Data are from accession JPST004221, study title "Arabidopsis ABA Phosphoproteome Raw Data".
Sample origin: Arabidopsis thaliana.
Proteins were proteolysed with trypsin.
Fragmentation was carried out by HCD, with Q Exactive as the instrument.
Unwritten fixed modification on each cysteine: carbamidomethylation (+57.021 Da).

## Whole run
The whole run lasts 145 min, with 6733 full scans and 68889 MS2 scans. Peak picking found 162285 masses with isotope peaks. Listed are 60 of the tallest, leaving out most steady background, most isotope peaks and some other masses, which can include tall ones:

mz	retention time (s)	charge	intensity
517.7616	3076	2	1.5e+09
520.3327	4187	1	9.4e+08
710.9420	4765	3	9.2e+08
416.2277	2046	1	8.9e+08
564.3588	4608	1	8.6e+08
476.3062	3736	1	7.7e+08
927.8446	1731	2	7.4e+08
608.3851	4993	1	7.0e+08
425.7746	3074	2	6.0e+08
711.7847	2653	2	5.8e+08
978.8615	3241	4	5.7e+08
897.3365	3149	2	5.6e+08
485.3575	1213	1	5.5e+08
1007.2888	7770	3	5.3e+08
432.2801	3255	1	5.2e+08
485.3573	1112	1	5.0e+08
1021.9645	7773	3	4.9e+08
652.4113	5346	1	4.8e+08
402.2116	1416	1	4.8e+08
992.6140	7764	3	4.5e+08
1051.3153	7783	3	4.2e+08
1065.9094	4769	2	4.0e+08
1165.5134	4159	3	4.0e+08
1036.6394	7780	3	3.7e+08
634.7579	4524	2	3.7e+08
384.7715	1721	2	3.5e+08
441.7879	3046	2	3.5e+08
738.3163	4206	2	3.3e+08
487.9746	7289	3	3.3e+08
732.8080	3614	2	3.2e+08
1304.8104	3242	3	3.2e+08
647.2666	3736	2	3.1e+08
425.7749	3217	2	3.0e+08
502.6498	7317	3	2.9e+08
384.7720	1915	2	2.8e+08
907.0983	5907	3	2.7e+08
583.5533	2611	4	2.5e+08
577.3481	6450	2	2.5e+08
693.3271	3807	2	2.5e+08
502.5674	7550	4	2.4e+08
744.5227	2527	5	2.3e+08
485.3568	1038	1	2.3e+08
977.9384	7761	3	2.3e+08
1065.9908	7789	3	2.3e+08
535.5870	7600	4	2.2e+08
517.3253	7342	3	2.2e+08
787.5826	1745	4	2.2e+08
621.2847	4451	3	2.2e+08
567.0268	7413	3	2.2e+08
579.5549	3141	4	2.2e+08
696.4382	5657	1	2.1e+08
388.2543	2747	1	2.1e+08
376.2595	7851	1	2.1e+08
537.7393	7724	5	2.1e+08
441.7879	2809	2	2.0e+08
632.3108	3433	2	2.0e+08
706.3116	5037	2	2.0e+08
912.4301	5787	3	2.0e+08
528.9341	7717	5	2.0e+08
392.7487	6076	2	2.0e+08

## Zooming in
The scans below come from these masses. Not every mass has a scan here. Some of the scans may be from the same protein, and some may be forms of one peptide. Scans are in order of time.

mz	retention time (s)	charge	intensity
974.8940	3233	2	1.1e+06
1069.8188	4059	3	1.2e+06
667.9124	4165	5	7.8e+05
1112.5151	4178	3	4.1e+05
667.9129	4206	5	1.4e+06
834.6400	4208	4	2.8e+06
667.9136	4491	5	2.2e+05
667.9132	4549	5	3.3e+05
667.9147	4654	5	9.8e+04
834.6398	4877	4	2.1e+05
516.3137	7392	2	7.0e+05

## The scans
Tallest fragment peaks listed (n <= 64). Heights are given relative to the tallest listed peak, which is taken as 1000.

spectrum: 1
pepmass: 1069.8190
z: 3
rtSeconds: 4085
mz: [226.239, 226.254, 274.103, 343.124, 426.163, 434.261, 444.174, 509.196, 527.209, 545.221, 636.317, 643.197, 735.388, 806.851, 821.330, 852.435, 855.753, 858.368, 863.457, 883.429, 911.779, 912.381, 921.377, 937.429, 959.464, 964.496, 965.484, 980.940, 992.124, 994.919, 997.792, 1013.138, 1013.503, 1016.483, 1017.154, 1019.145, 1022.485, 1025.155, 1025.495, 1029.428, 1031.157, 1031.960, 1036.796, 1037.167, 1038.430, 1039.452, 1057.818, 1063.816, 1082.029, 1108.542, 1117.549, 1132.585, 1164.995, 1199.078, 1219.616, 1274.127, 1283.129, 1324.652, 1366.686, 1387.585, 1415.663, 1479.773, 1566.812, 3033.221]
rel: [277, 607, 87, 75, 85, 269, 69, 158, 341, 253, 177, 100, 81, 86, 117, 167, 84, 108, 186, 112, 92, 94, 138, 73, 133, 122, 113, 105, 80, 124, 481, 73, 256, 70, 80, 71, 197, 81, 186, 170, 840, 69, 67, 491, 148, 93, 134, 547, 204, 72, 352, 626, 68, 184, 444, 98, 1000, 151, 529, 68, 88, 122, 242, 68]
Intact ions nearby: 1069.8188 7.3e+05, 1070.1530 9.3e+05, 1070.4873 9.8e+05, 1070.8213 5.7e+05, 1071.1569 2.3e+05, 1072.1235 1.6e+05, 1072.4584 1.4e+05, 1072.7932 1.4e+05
ID: TDGSTT[Phospho]PAYAHGQHHSIFSPATGAVSDSSLK
P(correct): 0.80
Runners-up: TDGS[Phospho]TTPAYAHGQHHSIFSPATGAVSDSSLK (0.15)
Peak assignments for the leading candidate: 1283.129 y25^2 | 1132.585 y12 | 1063.816 prec-H2O^3 | 1366.686 y14 | 1037.167 prec-H3PO4^3 | 997.792 y29^3 | 1219.616 y13 | 1117.549 y22^2 | 434.261 y4 | 1013.503 y20^2 | 545.221 b6-H3PO4 | 1566.812 y16 | 1082.029 y21^2 | 1199.078 y23^2 | 636.317 y6 | 1029.428 b19-H2O^2 | 852.435 y17^2 | 1324.652 y26-H3PO4^2 | 1038.430 b19^2 | 921.377 b17^2 | 994.919 b18^2 | 964.496 y10 | 1479.773 y15 | 821.330 b15^2 | 643.197 b6 | 1274.127 y25-H2O^2 | 912.381 b17-H2O^2 | 274.103 b3 | 735.388 y7 | 343.124 b4-H2O | 1108.542 y22-H2O^2 | 444.174 b5-H2O | 1387.585 b27^2

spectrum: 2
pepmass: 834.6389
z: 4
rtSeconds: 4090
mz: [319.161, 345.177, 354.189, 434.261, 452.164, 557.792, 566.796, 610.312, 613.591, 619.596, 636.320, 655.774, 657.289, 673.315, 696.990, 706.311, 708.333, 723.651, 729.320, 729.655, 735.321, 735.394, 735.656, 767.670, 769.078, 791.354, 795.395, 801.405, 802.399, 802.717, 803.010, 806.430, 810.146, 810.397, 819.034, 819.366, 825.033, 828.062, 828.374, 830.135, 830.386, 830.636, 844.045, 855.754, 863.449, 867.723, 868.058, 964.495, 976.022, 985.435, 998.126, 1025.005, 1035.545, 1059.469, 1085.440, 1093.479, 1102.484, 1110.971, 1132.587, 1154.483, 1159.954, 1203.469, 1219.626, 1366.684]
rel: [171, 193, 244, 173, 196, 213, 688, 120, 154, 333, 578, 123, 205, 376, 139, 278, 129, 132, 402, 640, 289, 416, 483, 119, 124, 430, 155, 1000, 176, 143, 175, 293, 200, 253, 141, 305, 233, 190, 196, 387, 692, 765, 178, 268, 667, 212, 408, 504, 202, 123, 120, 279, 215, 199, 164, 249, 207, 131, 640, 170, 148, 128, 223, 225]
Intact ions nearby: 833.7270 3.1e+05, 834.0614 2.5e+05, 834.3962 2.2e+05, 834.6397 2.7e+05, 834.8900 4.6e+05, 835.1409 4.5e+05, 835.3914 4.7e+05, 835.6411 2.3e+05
ID: KTDGSTT[Phospho]PAYAHGQHHSIFSPATGAVSDSSLK
P(correct): 0.30
Runners-up: KTDGS[Phospho]TTPAYAHGQHHSIFSPATGAVSDSSLK (0.30); KTDGST[Phospho]TPAYAHGQHHSIFSPATGAVSDSSLK (0.10); KTDGSTTPAY[Phospho]AHGQHHSIFSPATGAVSDSSLK (0.10); something unlisted (0.20)
Peak assignments for the leading candidate: 830.636 prec-NH3^4+i | 830.386 prec-NH3^4 | 566.796 y12^2 | 863.449 y9 | 1132.587 y12 | 636.320 y6 | 964.495 y10 | 735.656 b20^3+i | 791.354 b22^3 | 735.394 y7 | 868.058 b25^3+i | 830.135 prec-H2O^4 | 673.315 b7-H3PO4 | 619.596 b17^3 | 806.430 y8 | 735.321 b20^3 | 706.311 b19^3 | 855.754 y25^3 | 810.397 prec-H3PO4^4+i | 1093.479 b20-H2O^2 | 825.033 b23^3 | 1366.684 y14 | 1219.626 y13 | 557.792 y12-H2O^2 | 867.723 b25^3 | 1102.484 b20^2 | 657.289 b18^3 | 810.146 prec-H3PO4^4 | 345.177 b3 | 844.045 b24^3 | 434.261 y4 | 655.774 b12^2 | 985.435 b18^2 | 610.312 y13^2 | 767.670 b21^3

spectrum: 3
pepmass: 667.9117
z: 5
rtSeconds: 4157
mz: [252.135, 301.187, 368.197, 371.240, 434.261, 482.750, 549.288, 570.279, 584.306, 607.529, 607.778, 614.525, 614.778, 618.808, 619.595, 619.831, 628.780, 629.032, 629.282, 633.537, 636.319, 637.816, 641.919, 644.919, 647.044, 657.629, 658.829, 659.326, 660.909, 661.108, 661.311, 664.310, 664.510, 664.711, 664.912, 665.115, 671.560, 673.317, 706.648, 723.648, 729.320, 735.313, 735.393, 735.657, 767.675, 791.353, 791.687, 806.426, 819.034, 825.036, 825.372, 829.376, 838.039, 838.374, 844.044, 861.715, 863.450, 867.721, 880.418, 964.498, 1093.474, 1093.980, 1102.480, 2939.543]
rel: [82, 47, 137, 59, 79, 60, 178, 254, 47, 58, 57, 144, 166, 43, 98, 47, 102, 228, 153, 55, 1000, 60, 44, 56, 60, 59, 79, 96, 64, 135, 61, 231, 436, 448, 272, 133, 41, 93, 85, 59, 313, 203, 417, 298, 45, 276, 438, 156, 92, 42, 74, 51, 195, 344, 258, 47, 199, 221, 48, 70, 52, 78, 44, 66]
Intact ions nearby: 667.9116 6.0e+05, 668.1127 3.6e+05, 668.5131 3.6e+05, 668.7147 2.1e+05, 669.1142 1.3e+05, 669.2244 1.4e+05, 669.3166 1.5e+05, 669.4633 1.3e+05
ID: KTDGSTT[Phospho]PAYAHGQHHSIFSPATGAVSDSSLK
P(correct): 0.25
Runners-up: KTDGS[Phospho]TTPAYAHGQHHSIFSPATGAVSDSSLK (0.20); KTDGSTTPAYAHGQHHSIFS[Phospho]PATGAVSDSSLK (0.10); KTDGSTTPAY[Phospho]AHGQHHSIFSPATGAVSDSSLK (0.10); something unlisted (0.35)
Peak assignments for the leading candidate: 636.319 y6 | 664.711 prec-NH3^5+i | 791.687 b22^3+i | 664.510 prec-NH3^5 | 735.393 y7 | 791.353 b22^3 | 664.912 prec-NH3^5+2i | 844.044 b24^3 | 664.310 prec-H2O^5 | 867.721 b25^3 | 863.450 y9 | 549.288 y5 | 806.426 y8 | 368.197 y7^2 | 665.115 prec-NH3^5+3i | 619.595 b17^3 | 673.317 b7-H3PO4 | 434.261 y4 | 1093.980 b20-H2O^2+i | 825.372 b23^3+i | 964.498 y10 | 482.750 y10^2 | 1093.474 b20-H2O^2 | 767.675 b21^3 | 1102.480 b20^2 | 825.036 b23^3

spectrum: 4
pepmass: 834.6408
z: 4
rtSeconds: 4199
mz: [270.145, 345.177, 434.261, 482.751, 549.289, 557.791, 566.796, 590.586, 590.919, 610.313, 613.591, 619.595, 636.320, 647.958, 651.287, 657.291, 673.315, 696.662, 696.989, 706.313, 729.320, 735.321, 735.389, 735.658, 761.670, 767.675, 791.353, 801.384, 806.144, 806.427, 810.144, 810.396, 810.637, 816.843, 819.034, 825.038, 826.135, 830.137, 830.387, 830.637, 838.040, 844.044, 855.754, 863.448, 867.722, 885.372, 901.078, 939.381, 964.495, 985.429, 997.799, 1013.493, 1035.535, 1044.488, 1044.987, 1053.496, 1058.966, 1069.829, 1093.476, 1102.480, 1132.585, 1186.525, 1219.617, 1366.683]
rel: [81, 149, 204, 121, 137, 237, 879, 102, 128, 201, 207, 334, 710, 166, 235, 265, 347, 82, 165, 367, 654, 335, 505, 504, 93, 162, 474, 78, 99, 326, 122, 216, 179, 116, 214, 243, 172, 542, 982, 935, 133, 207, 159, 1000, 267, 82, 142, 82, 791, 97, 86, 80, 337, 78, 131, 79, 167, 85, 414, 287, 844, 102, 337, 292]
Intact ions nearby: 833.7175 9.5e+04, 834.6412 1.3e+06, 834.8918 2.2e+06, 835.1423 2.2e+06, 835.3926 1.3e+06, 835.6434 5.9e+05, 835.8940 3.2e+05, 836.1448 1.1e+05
ID: KTDGSTT[Phospho]PAYAHGQHHSIFSPATGAVSDSSLK
P(correct): 0.45
Runners-up: KTDGS[Phospho]TTPAYAHGQHHSIFSPATGAVSDSSLK (0.30); KTDGST[Phospho]TPAYAHGQHHSIFSPATGAVSDSSLK (0.15)
Peak assignments for the leading candidate: 863.448 y9 | 830.387 prec-NH3^4 | 830.637 prec-NH3^4+i | 566.796 y12^2 | 1132.585 y12 | 964.495 y10 | 636.320 y6 | 830.137 prec-H2O^4 | 735.389 y7 | 735.658 b20^3+i | 791.353 b22^3 | 1093.476 b20-H2O^2 | 706.313 b19^3 | 673.315 b7-H3PO4 | 1035.535 y11 | 1219.617 y13 | 735.321 b20^3 | 619.595 b17^3 | 806.427 y8 | 1366.683 y14 | 1102.480 b20^2 | 867.722 b25^3 | 657.291 b18^3 | 825.038 b23^3 | 557.791 y12-H2O^2 | 810.396 prec-H3PO4^4+i | 844.044 b24^3 | 434.261 y4 | 610.313 y13^2 | 1058.966 b19^2 | 767.675 b21^3 | 855.754 y25^3 | 345.177 b3 | 549.289 y5 | 590.919 b16^3+i | 810.144 prec-H3PO4^4 | 482.751 y10^2 | 816.843 b15^2 | 1186.525 b22^2 | 590.586 b16^3 | 985.429 b18^2 | 997.799 y29^3 | 885.372 b16^2 | 939.381 b9 | 270.145 PAT internal | 1053.496 b20-H3PO4^2

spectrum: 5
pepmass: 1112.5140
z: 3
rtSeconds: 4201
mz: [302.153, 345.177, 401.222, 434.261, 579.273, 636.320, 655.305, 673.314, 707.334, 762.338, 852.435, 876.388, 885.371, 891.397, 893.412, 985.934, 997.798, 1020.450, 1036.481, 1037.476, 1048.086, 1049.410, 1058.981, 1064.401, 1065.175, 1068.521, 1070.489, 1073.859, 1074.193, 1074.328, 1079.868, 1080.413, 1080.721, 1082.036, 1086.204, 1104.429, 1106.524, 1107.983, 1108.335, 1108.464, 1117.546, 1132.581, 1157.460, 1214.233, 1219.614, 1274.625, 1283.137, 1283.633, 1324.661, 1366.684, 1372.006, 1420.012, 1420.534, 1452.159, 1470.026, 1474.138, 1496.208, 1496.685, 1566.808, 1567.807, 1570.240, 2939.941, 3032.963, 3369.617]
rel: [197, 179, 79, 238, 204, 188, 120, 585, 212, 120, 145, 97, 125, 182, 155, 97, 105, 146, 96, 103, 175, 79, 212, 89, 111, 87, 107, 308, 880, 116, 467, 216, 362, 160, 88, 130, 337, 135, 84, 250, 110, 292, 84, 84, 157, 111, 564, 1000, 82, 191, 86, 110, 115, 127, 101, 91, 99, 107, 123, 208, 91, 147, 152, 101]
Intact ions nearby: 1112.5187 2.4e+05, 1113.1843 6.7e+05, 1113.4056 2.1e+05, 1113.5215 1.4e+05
ID: KTDGSTT[Phospho]PAYAHGQHHSIFSPATGAVSDSSLK
P(correct): 0.60
Runners-up: KTDGS[Phospho]TTPAYAHGQHHSIFSPATGAVSDSSLK (0.20); KTDGST[Phospho]TPAYAHGQHHSIFSPATGAVSDSSLK (0.05); something unlisted (0.15)
Peak assignments for the leading candidate: 1283.633 y25^2+i | 673.314 b7-H3PO4 | 1283.137 y25^2 | 1079.868 prec-H3PO4^3 | 1106.524 prec-H2O^3 | 1132.581 y12 | 434.261 y4 | 1058.981 b19^2 | 1567.807 y16+i | 1366.684 y14 | 636.320 y6 | 345.177 b3 | 1082.036 y21^2 | 1219.614 y13 | 852.435 y17^2 | 885.371 b16^2 | 1566.808 y16 | 1274.625 y25-NH3^2 | 1117.546 y22^2 | 997.798 y29^3 | 1496.208 y29^2 | 1324.661 y26-H3PO4^2

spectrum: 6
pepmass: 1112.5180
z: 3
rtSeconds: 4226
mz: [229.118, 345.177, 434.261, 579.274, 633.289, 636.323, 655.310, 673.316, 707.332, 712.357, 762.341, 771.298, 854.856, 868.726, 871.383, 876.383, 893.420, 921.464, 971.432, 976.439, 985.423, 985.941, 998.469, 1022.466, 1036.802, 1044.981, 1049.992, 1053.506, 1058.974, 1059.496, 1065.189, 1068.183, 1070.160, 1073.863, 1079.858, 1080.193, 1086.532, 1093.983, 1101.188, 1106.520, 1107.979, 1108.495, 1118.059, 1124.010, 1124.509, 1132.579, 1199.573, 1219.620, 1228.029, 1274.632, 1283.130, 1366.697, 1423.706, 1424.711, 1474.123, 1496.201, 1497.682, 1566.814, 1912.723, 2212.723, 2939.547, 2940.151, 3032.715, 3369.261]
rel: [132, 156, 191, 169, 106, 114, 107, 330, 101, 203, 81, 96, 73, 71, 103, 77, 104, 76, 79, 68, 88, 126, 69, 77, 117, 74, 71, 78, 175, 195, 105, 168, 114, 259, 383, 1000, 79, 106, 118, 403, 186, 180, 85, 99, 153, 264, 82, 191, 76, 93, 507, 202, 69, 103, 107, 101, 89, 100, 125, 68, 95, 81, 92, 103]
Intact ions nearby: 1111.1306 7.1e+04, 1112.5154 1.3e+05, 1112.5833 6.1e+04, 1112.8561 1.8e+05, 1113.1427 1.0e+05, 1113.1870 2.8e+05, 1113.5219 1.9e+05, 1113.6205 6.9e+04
ID: KTDGS[Phospho]TTPAYAHGQHHSIFSPATGAVSDSSLK
P(correct): 0.50
Runners-up: KTDGSTT[Phospho]PAYAHGQHHSIFSPATGAVSDSSLK (0.30); KTDGST[Phospho]TPAYAHGQHHSIFSPATGAVSDSSLK (0.10); something unlisted (0.10)
Peak assignments for the leading candidate: 1080.193 prec-H3PO4^3+i | 1283.130 y25^2 | 1106.520 prec-H2O^3 | 1079.858 prec-H3PO4^3 | 673.316 b7-H3PO4 | 1132.579 y12 | 1366.697 y14 | 434.261 y4 | 1219.620 y13 | 1058.974 b19^2 | 345.177 b3 | 636.323 y6 | 1093.983 b20-NH3^2 | 1496.201 y29^2 | 1566.814 y16 | 771.298 b7 | 1274.632 y25-NH3^2 | 985.423 b18^2 | 1053.506 b20-H3PO4^2 | 876.383 b16-H2O^2 | 1228.029 b23-H2O^2 | 976.439 b18-H2O^2

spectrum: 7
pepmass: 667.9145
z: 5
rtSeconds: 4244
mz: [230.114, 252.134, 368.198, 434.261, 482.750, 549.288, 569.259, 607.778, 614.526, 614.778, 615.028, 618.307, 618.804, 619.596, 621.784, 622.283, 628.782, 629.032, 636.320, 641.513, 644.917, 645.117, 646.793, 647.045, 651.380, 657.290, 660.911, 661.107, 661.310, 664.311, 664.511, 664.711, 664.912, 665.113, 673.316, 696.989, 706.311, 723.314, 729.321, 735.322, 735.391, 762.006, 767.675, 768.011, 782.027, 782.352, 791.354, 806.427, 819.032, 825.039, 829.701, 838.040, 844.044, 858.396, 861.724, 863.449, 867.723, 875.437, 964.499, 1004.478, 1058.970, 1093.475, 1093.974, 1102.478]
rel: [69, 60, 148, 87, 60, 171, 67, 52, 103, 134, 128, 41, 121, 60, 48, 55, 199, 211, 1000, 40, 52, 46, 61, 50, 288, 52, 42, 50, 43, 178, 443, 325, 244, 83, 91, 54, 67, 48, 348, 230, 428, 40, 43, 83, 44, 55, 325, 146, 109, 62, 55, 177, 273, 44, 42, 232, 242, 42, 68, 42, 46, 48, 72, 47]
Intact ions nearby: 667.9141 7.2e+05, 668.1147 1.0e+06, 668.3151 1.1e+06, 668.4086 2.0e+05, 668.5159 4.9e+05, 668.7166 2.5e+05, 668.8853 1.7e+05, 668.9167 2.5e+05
ID: KTDGSTT[Phospho]PAYAHGQHHSIFSPATGAVSDSSLK
P(correct): 0.35
Runners-up: KTDGS[Phospho]TTPAYAHGQHHSIFSPATGAVSDSSLK (0.20); KTDGST[Phospho]TPAYAHGQHHSIFSPATGAVSDSSLK (0.10); KT[Phospho]DGSTTPAYAHGQHHSIFSPATGAVSDSSLK (0.10); something unlisted (0.25)
Peak assignments for the leading candidate: 636.320 y6 | 664.511 prec-NH3^5 | 735.391 y7 | 664.711 prec-NH3^5+i | 791.354 b22^3 | 844.044 b24^3 | 664.912 prec-NH3^5+2i | 867.723 b25^3 | 863.449 y9 | 735.322 b20^3 | 664.311 prec-H2O^5 | 549.288 y5 | 368.198 y7^2 | 806.427 y8 | 673.316 b7-H3PO4 | 434.261 y4 | 768.011 b21^3+i | 665.113 prec-NH3^5+3i | 1093.974 b20-NH3^2 | 230.114 ATG internal | 964.499 y10 | 706.311 b19^3 | 825.039 b23^3 | 482.750 y10^2 | 619.596 b17^3 | 657.290 b18^3 | 1093.475 b20-H2O^2 | 1102.478 b20^2 | 1058.970 b19^2 | 767.675 b21^3 | 1004.478 b10-H3PO4 | 618.307 y6-H2O

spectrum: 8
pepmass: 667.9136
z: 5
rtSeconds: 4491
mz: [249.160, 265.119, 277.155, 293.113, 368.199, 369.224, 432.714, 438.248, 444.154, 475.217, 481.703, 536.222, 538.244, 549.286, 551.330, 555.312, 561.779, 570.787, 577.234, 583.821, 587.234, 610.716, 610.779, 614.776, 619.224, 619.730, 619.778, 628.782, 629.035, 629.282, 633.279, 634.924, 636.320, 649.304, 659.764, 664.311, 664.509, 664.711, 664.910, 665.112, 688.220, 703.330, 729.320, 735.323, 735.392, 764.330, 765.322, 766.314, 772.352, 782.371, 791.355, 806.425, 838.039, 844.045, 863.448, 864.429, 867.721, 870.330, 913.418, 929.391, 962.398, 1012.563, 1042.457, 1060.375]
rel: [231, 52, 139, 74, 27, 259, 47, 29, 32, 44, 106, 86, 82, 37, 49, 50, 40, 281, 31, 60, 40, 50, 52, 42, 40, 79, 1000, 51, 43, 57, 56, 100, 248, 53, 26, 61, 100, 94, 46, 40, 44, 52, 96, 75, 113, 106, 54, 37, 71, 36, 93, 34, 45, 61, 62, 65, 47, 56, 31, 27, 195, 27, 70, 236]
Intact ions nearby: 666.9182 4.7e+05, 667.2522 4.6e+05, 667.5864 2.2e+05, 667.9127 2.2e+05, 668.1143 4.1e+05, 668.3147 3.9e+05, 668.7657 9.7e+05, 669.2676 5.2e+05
ID: KTDGSTTPAYAHGQHHSIFS[Phospho]PATGAVSDSSLK
P(correct): 0.35
Runners-up: KTDGSTTPAYAHGQHHSIFSPAT[Phospho]GAVSDSSLK (0.05); KTDGSTT[Phospho]PAYAHGQHHSIFSPATGAVSDSSLK (0.05); something unlisted (0.55)
Peak assignments for the leading candidate: 636.320 y6 | 735.392 y7 | 664.509 prec-NH3^5 | 664.711 prec-NH3^5+i | 791.355 b22^3 | 735.323 b20^3 | 863.448 y9 | 664.311 prec-H2O^5 | 844.045 b24^3 | 867.721 b25^3 | 664.910 prec-NH3^5+2i | 665.112 prec-NH3^5+3i | 549.286 y5 | 806.425 y8 | 368.199 y7^2

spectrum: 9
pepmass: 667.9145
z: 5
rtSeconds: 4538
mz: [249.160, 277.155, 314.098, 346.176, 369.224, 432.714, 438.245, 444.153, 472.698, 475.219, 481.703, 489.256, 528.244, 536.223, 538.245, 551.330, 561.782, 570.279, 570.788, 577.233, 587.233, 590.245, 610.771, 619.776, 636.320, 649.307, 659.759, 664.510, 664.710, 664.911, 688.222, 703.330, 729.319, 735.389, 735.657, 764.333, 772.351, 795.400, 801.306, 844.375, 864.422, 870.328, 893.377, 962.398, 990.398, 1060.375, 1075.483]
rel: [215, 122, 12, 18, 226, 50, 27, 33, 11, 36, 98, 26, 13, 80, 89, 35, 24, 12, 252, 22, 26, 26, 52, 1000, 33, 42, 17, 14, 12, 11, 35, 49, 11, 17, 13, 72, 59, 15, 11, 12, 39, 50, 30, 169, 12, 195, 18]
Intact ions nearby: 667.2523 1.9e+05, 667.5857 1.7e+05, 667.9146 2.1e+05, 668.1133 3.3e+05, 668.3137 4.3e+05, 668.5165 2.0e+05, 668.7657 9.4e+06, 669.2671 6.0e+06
ID: KTDGSTTPAYAHGQHHSIFS[Phospho]PATGAVSDSSLK
P(correct): 0.30
Runners-up: KTDGSTTPAYAHGQHHSIFSPAT[Phospho]GAVSDSSLK (0.05); KTDGSTT[Phospho]PAYAHGQHHSIFSPATGAVSDSSLK (0.05); something unlisted (0.60)
Peak assignments for the leading candidate: 636.320 y6 | 735.389 y7 | 664.510 prec-NH3^5 | 664.710 prec-NH3^5+i | 664.911 prec-NH3^5+2i

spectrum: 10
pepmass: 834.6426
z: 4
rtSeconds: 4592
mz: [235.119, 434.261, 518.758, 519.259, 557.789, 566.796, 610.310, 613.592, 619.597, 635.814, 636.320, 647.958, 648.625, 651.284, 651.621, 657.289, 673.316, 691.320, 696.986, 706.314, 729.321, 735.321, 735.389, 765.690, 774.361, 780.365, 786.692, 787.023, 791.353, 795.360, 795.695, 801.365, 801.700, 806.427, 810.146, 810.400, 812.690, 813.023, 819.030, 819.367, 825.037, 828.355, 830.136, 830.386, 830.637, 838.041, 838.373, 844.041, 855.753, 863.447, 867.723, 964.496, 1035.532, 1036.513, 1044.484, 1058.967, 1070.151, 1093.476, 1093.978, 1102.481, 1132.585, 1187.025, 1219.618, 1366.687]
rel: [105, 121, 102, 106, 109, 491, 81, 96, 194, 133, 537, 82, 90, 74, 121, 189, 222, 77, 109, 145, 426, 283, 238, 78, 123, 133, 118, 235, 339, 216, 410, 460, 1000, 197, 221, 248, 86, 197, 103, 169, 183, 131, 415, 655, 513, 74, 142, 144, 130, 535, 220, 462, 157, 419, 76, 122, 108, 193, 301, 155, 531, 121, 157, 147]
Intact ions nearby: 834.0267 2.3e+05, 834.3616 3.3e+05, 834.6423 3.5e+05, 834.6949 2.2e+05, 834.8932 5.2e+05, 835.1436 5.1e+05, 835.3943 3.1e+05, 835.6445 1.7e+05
ID: KTDGSTTPAY[Phospho]AHGQHHSIFSPATGAVSDSSLK
P(correct): 0.50
Runners-up: KTDGSTT[Phospho]PAYAHGQHHSIFSPATGAVSDSSLK (0.15); KTDGS[Phospho]TTPAYAHGQHHSIFSPATGAVSDSSLK (0.10); KTDGSTTPAYAHGQHHS[Phospho]IFSPATGAVSDSSLK (0.05); something unlisted (0.20)
Peak assignments for the leading candidate: 830.386 prec-NH3^4 | 636.320 y6 | 863.447 y9 | 1132.585 y12 | 830.637 prec-NH3^4+i | 566.796 y12^2 | 964.496 y10 | 830.136 prec-H2O^4 | 791.353 b22^3 | 1093.978 b20-NH3^2 | 735.321 b20^3 | 810.400 prec-H3PO4^4+i | 735.389 y7 | 673.316 b7-H2O | 810.146 prec-H3PO4^4 | 867.723 b25^3 | 806.427 y8 | 619.597 b17^3 | 1093.476 b20-H2O^2 | 657.289 b18^3 | 825.037 b23^3 | 1035.532 y11 | 1219.618 y13 | 1102.481 b20^2 | 1366.687 y14 | 706.314 b19^3 | 844.041 b24^3 | 1058.967 b19^2 | 434.261 y4 | 557.789 y12-H2O^2 | 610.310 y13^2 | 691.320 b7

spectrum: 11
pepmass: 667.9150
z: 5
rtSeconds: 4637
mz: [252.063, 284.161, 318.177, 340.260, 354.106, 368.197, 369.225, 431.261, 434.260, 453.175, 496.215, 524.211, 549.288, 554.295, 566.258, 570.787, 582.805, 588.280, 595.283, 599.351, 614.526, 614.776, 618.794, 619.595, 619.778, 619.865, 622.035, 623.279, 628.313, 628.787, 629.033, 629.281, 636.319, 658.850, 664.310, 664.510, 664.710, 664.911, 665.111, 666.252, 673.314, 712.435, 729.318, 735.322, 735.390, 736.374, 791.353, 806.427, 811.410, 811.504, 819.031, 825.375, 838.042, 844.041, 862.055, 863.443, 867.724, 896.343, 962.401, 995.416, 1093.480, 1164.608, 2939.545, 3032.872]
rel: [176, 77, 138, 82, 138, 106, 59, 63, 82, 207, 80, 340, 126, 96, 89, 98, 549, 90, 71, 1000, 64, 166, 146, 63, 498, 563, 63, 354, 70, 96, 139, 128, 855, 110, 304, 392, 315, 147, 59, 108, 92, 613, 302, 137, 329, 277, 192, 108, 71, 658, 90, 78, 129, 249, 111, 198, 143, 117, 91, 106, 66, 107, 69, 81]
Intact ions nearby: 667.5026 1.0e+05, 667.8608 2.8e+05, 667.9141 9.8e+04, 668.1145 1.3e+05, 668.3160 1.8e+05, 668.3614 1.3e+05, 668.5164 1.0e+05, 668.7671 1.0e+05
ID: KTDGSTT[Phospho]PAYAHGQHHSIFSPATGAVSDSSLK
P(correct): 0.25
Runners-up: KTDGS[Phospho]TTPAYAHGQHHSIFSPATGAVSDSSLK (0.20); KTDGSTTPAY[Phospho]AHGQHHSIFSPATGAVSDSSLK (0.15); KTDGSTTPAYAHGQHHSIFS[Phospho]PATGAVSDSSLK (0.10); something unlisted (0.30)
Peak assignments for the leading candidate: 636.319 y6 | 664.510 prec-NH3^5 | 735.390 y7 | 664.710 prec-NH3^5+i | 664.310 prec-H2O^5 | 844.041 b24^3 | 863.443 y9 | 791.353 b22^3 | 664.911 prec-NH3^5+2i | 867.724 b25^3 | 735.322 b20^3 | 549.288 y5 | 806.427 y8 | 368.197 y7^2 | 673.314 b7-H3PO4 | 434.260 y4 | 1093.480 b20-H2O^2 | 619.595 b17^3 | 665.111 prec-NH3^5+3i

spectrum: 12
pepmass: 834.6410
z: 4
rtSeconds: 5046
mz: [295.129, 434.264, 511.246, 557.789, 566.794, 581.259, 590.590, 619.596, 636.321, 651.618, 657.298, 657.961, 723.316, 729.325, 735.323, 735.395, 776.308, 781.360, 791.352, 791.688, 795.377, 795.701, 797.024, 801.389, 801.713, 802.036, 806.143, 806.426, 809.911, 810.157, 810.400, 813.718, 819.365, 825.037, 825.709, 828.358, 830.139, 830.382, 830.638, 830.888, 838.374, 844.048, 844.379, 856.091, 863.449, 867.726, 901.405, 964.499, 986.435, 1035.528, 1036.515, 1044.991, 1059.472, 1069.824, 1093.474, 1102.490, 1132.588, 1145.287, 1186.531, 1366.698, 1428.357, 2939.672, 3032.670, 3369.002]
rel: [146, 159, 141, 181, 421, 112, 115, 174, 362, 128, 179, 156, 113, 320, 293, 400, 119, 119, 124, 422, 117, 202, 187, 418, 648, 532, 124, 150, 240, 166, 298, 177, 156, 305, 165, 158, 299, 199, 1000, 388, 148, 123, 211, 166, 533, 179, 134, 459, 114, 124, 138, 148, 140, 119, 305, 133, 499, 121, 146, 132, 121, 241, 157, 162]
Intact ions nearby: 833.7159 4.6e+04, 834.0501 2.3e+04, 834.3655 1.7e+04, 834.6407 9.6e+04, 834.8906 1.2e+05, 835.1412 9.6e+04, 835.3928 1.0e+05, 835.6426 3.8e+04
ID: KTDGSTT[Phospho]PAYAHGQHHSIFSPATGAVSDSSLK
P(correct): 0.30
Runners-up: KTDGS[Phospho]TTPAYAHGQHHSIFSPATGAVSDSSLK (0.20); KTDGSTTPAY[Phospho]AHGQHHSIFSPATGAVSDSSLK (0.15); KTDGST[Phospho]TPAYAHGQHHSIFSPATGAVSDSSLK (0.10); something unlisted (0.25)
Peak assignments for the leading candidate: 863.449 y9 | 1132.588 y12 | 964.499 y10 | 566.794 y12^2 | 735.395 y7 | 636.321 y6 | 825.037 b23^3 | 1093.474 b20-H2O^2 | 830.139 prec-H2O^4 | 735.323 b20^3 | 844.379 b24^3+i | 830.382 prec-NH3^4 | 557.789 y12-H2O^2 | 867.726 b25^3 | 657.298 b18^3 | 619.596 b17^3 | 810.157 prec-H3PO4^4 | 434.264 y4 | 806.426 y8 | 1186.531 b22^2 | 1102.490 b20^2 | 1366.698 y14 | 791.352 b22^3 | 1035.528 y11 | 844.048 b24^3 | 1069.824 y31^3 | 590.590 b16^3

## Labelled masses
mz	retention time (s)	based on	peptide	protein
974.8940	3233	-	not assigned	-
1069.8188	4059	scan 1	TDGSTT[Phospho]PAYAHGQHHSIFSPATGAVSDSSLK (site uncertain)	PCK1
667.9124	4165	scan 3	KTDGSTT[Phospho]PAYAHGQHHSIFSPATGAVSDSSLK (only a guess)	PCK1, if the peptide is right
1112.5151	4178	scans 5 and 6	KTDGSTT[Phospho]PAYAHGQHHSIFSPATGAVSDSSLK (site uncertain)	PCK1
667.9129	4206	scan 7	KTDGSTT[Phospho]PAYAHGQHHSIFSPATGAVSDSSLK (only a guess)	PCK1, if the peptide is right
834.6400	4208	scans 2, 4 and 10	KTDGSTTPAY[Phospho]AHGQHHSIFSPATGAVSDSSLK (only a guess)	PCK1, if the peptide is right
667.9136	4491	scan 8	KTDGSTTPAYAHGQHHSIFS[Phospho]PATGAVSDSSLK (only a guess)	PCK1, if the peptide is right
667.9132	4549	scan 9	KTDGSTTPAYAHGQHHSIFS[Phospho]PATGAVSDSSLK (only a guess)	PCK1, if the peptide is right
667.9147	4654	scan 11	KTDGSTT[Phospho]PAYAHGQHHSIFSPATGAVSDSSLK (only a guess)	PCK1, if the peptide is right
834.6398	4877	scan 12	KTDGSTT[Phospho]PAYAHGQHHSIFSPATGAVSDSSLK (only a guess)	PCK1, if the peptide is right
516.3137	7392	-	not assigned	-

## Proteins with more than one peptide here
- Scans 1, 2, 4, 5 and 6: 2 peptides of Phosphoenolpyruvate carboxykinase (ATP) 1 (PCK1, Q9T074). These scans cover residues 116-147 of its 671 residues. Scans 3, 7, 8, 9, 10, 11 and 12 may belong here too.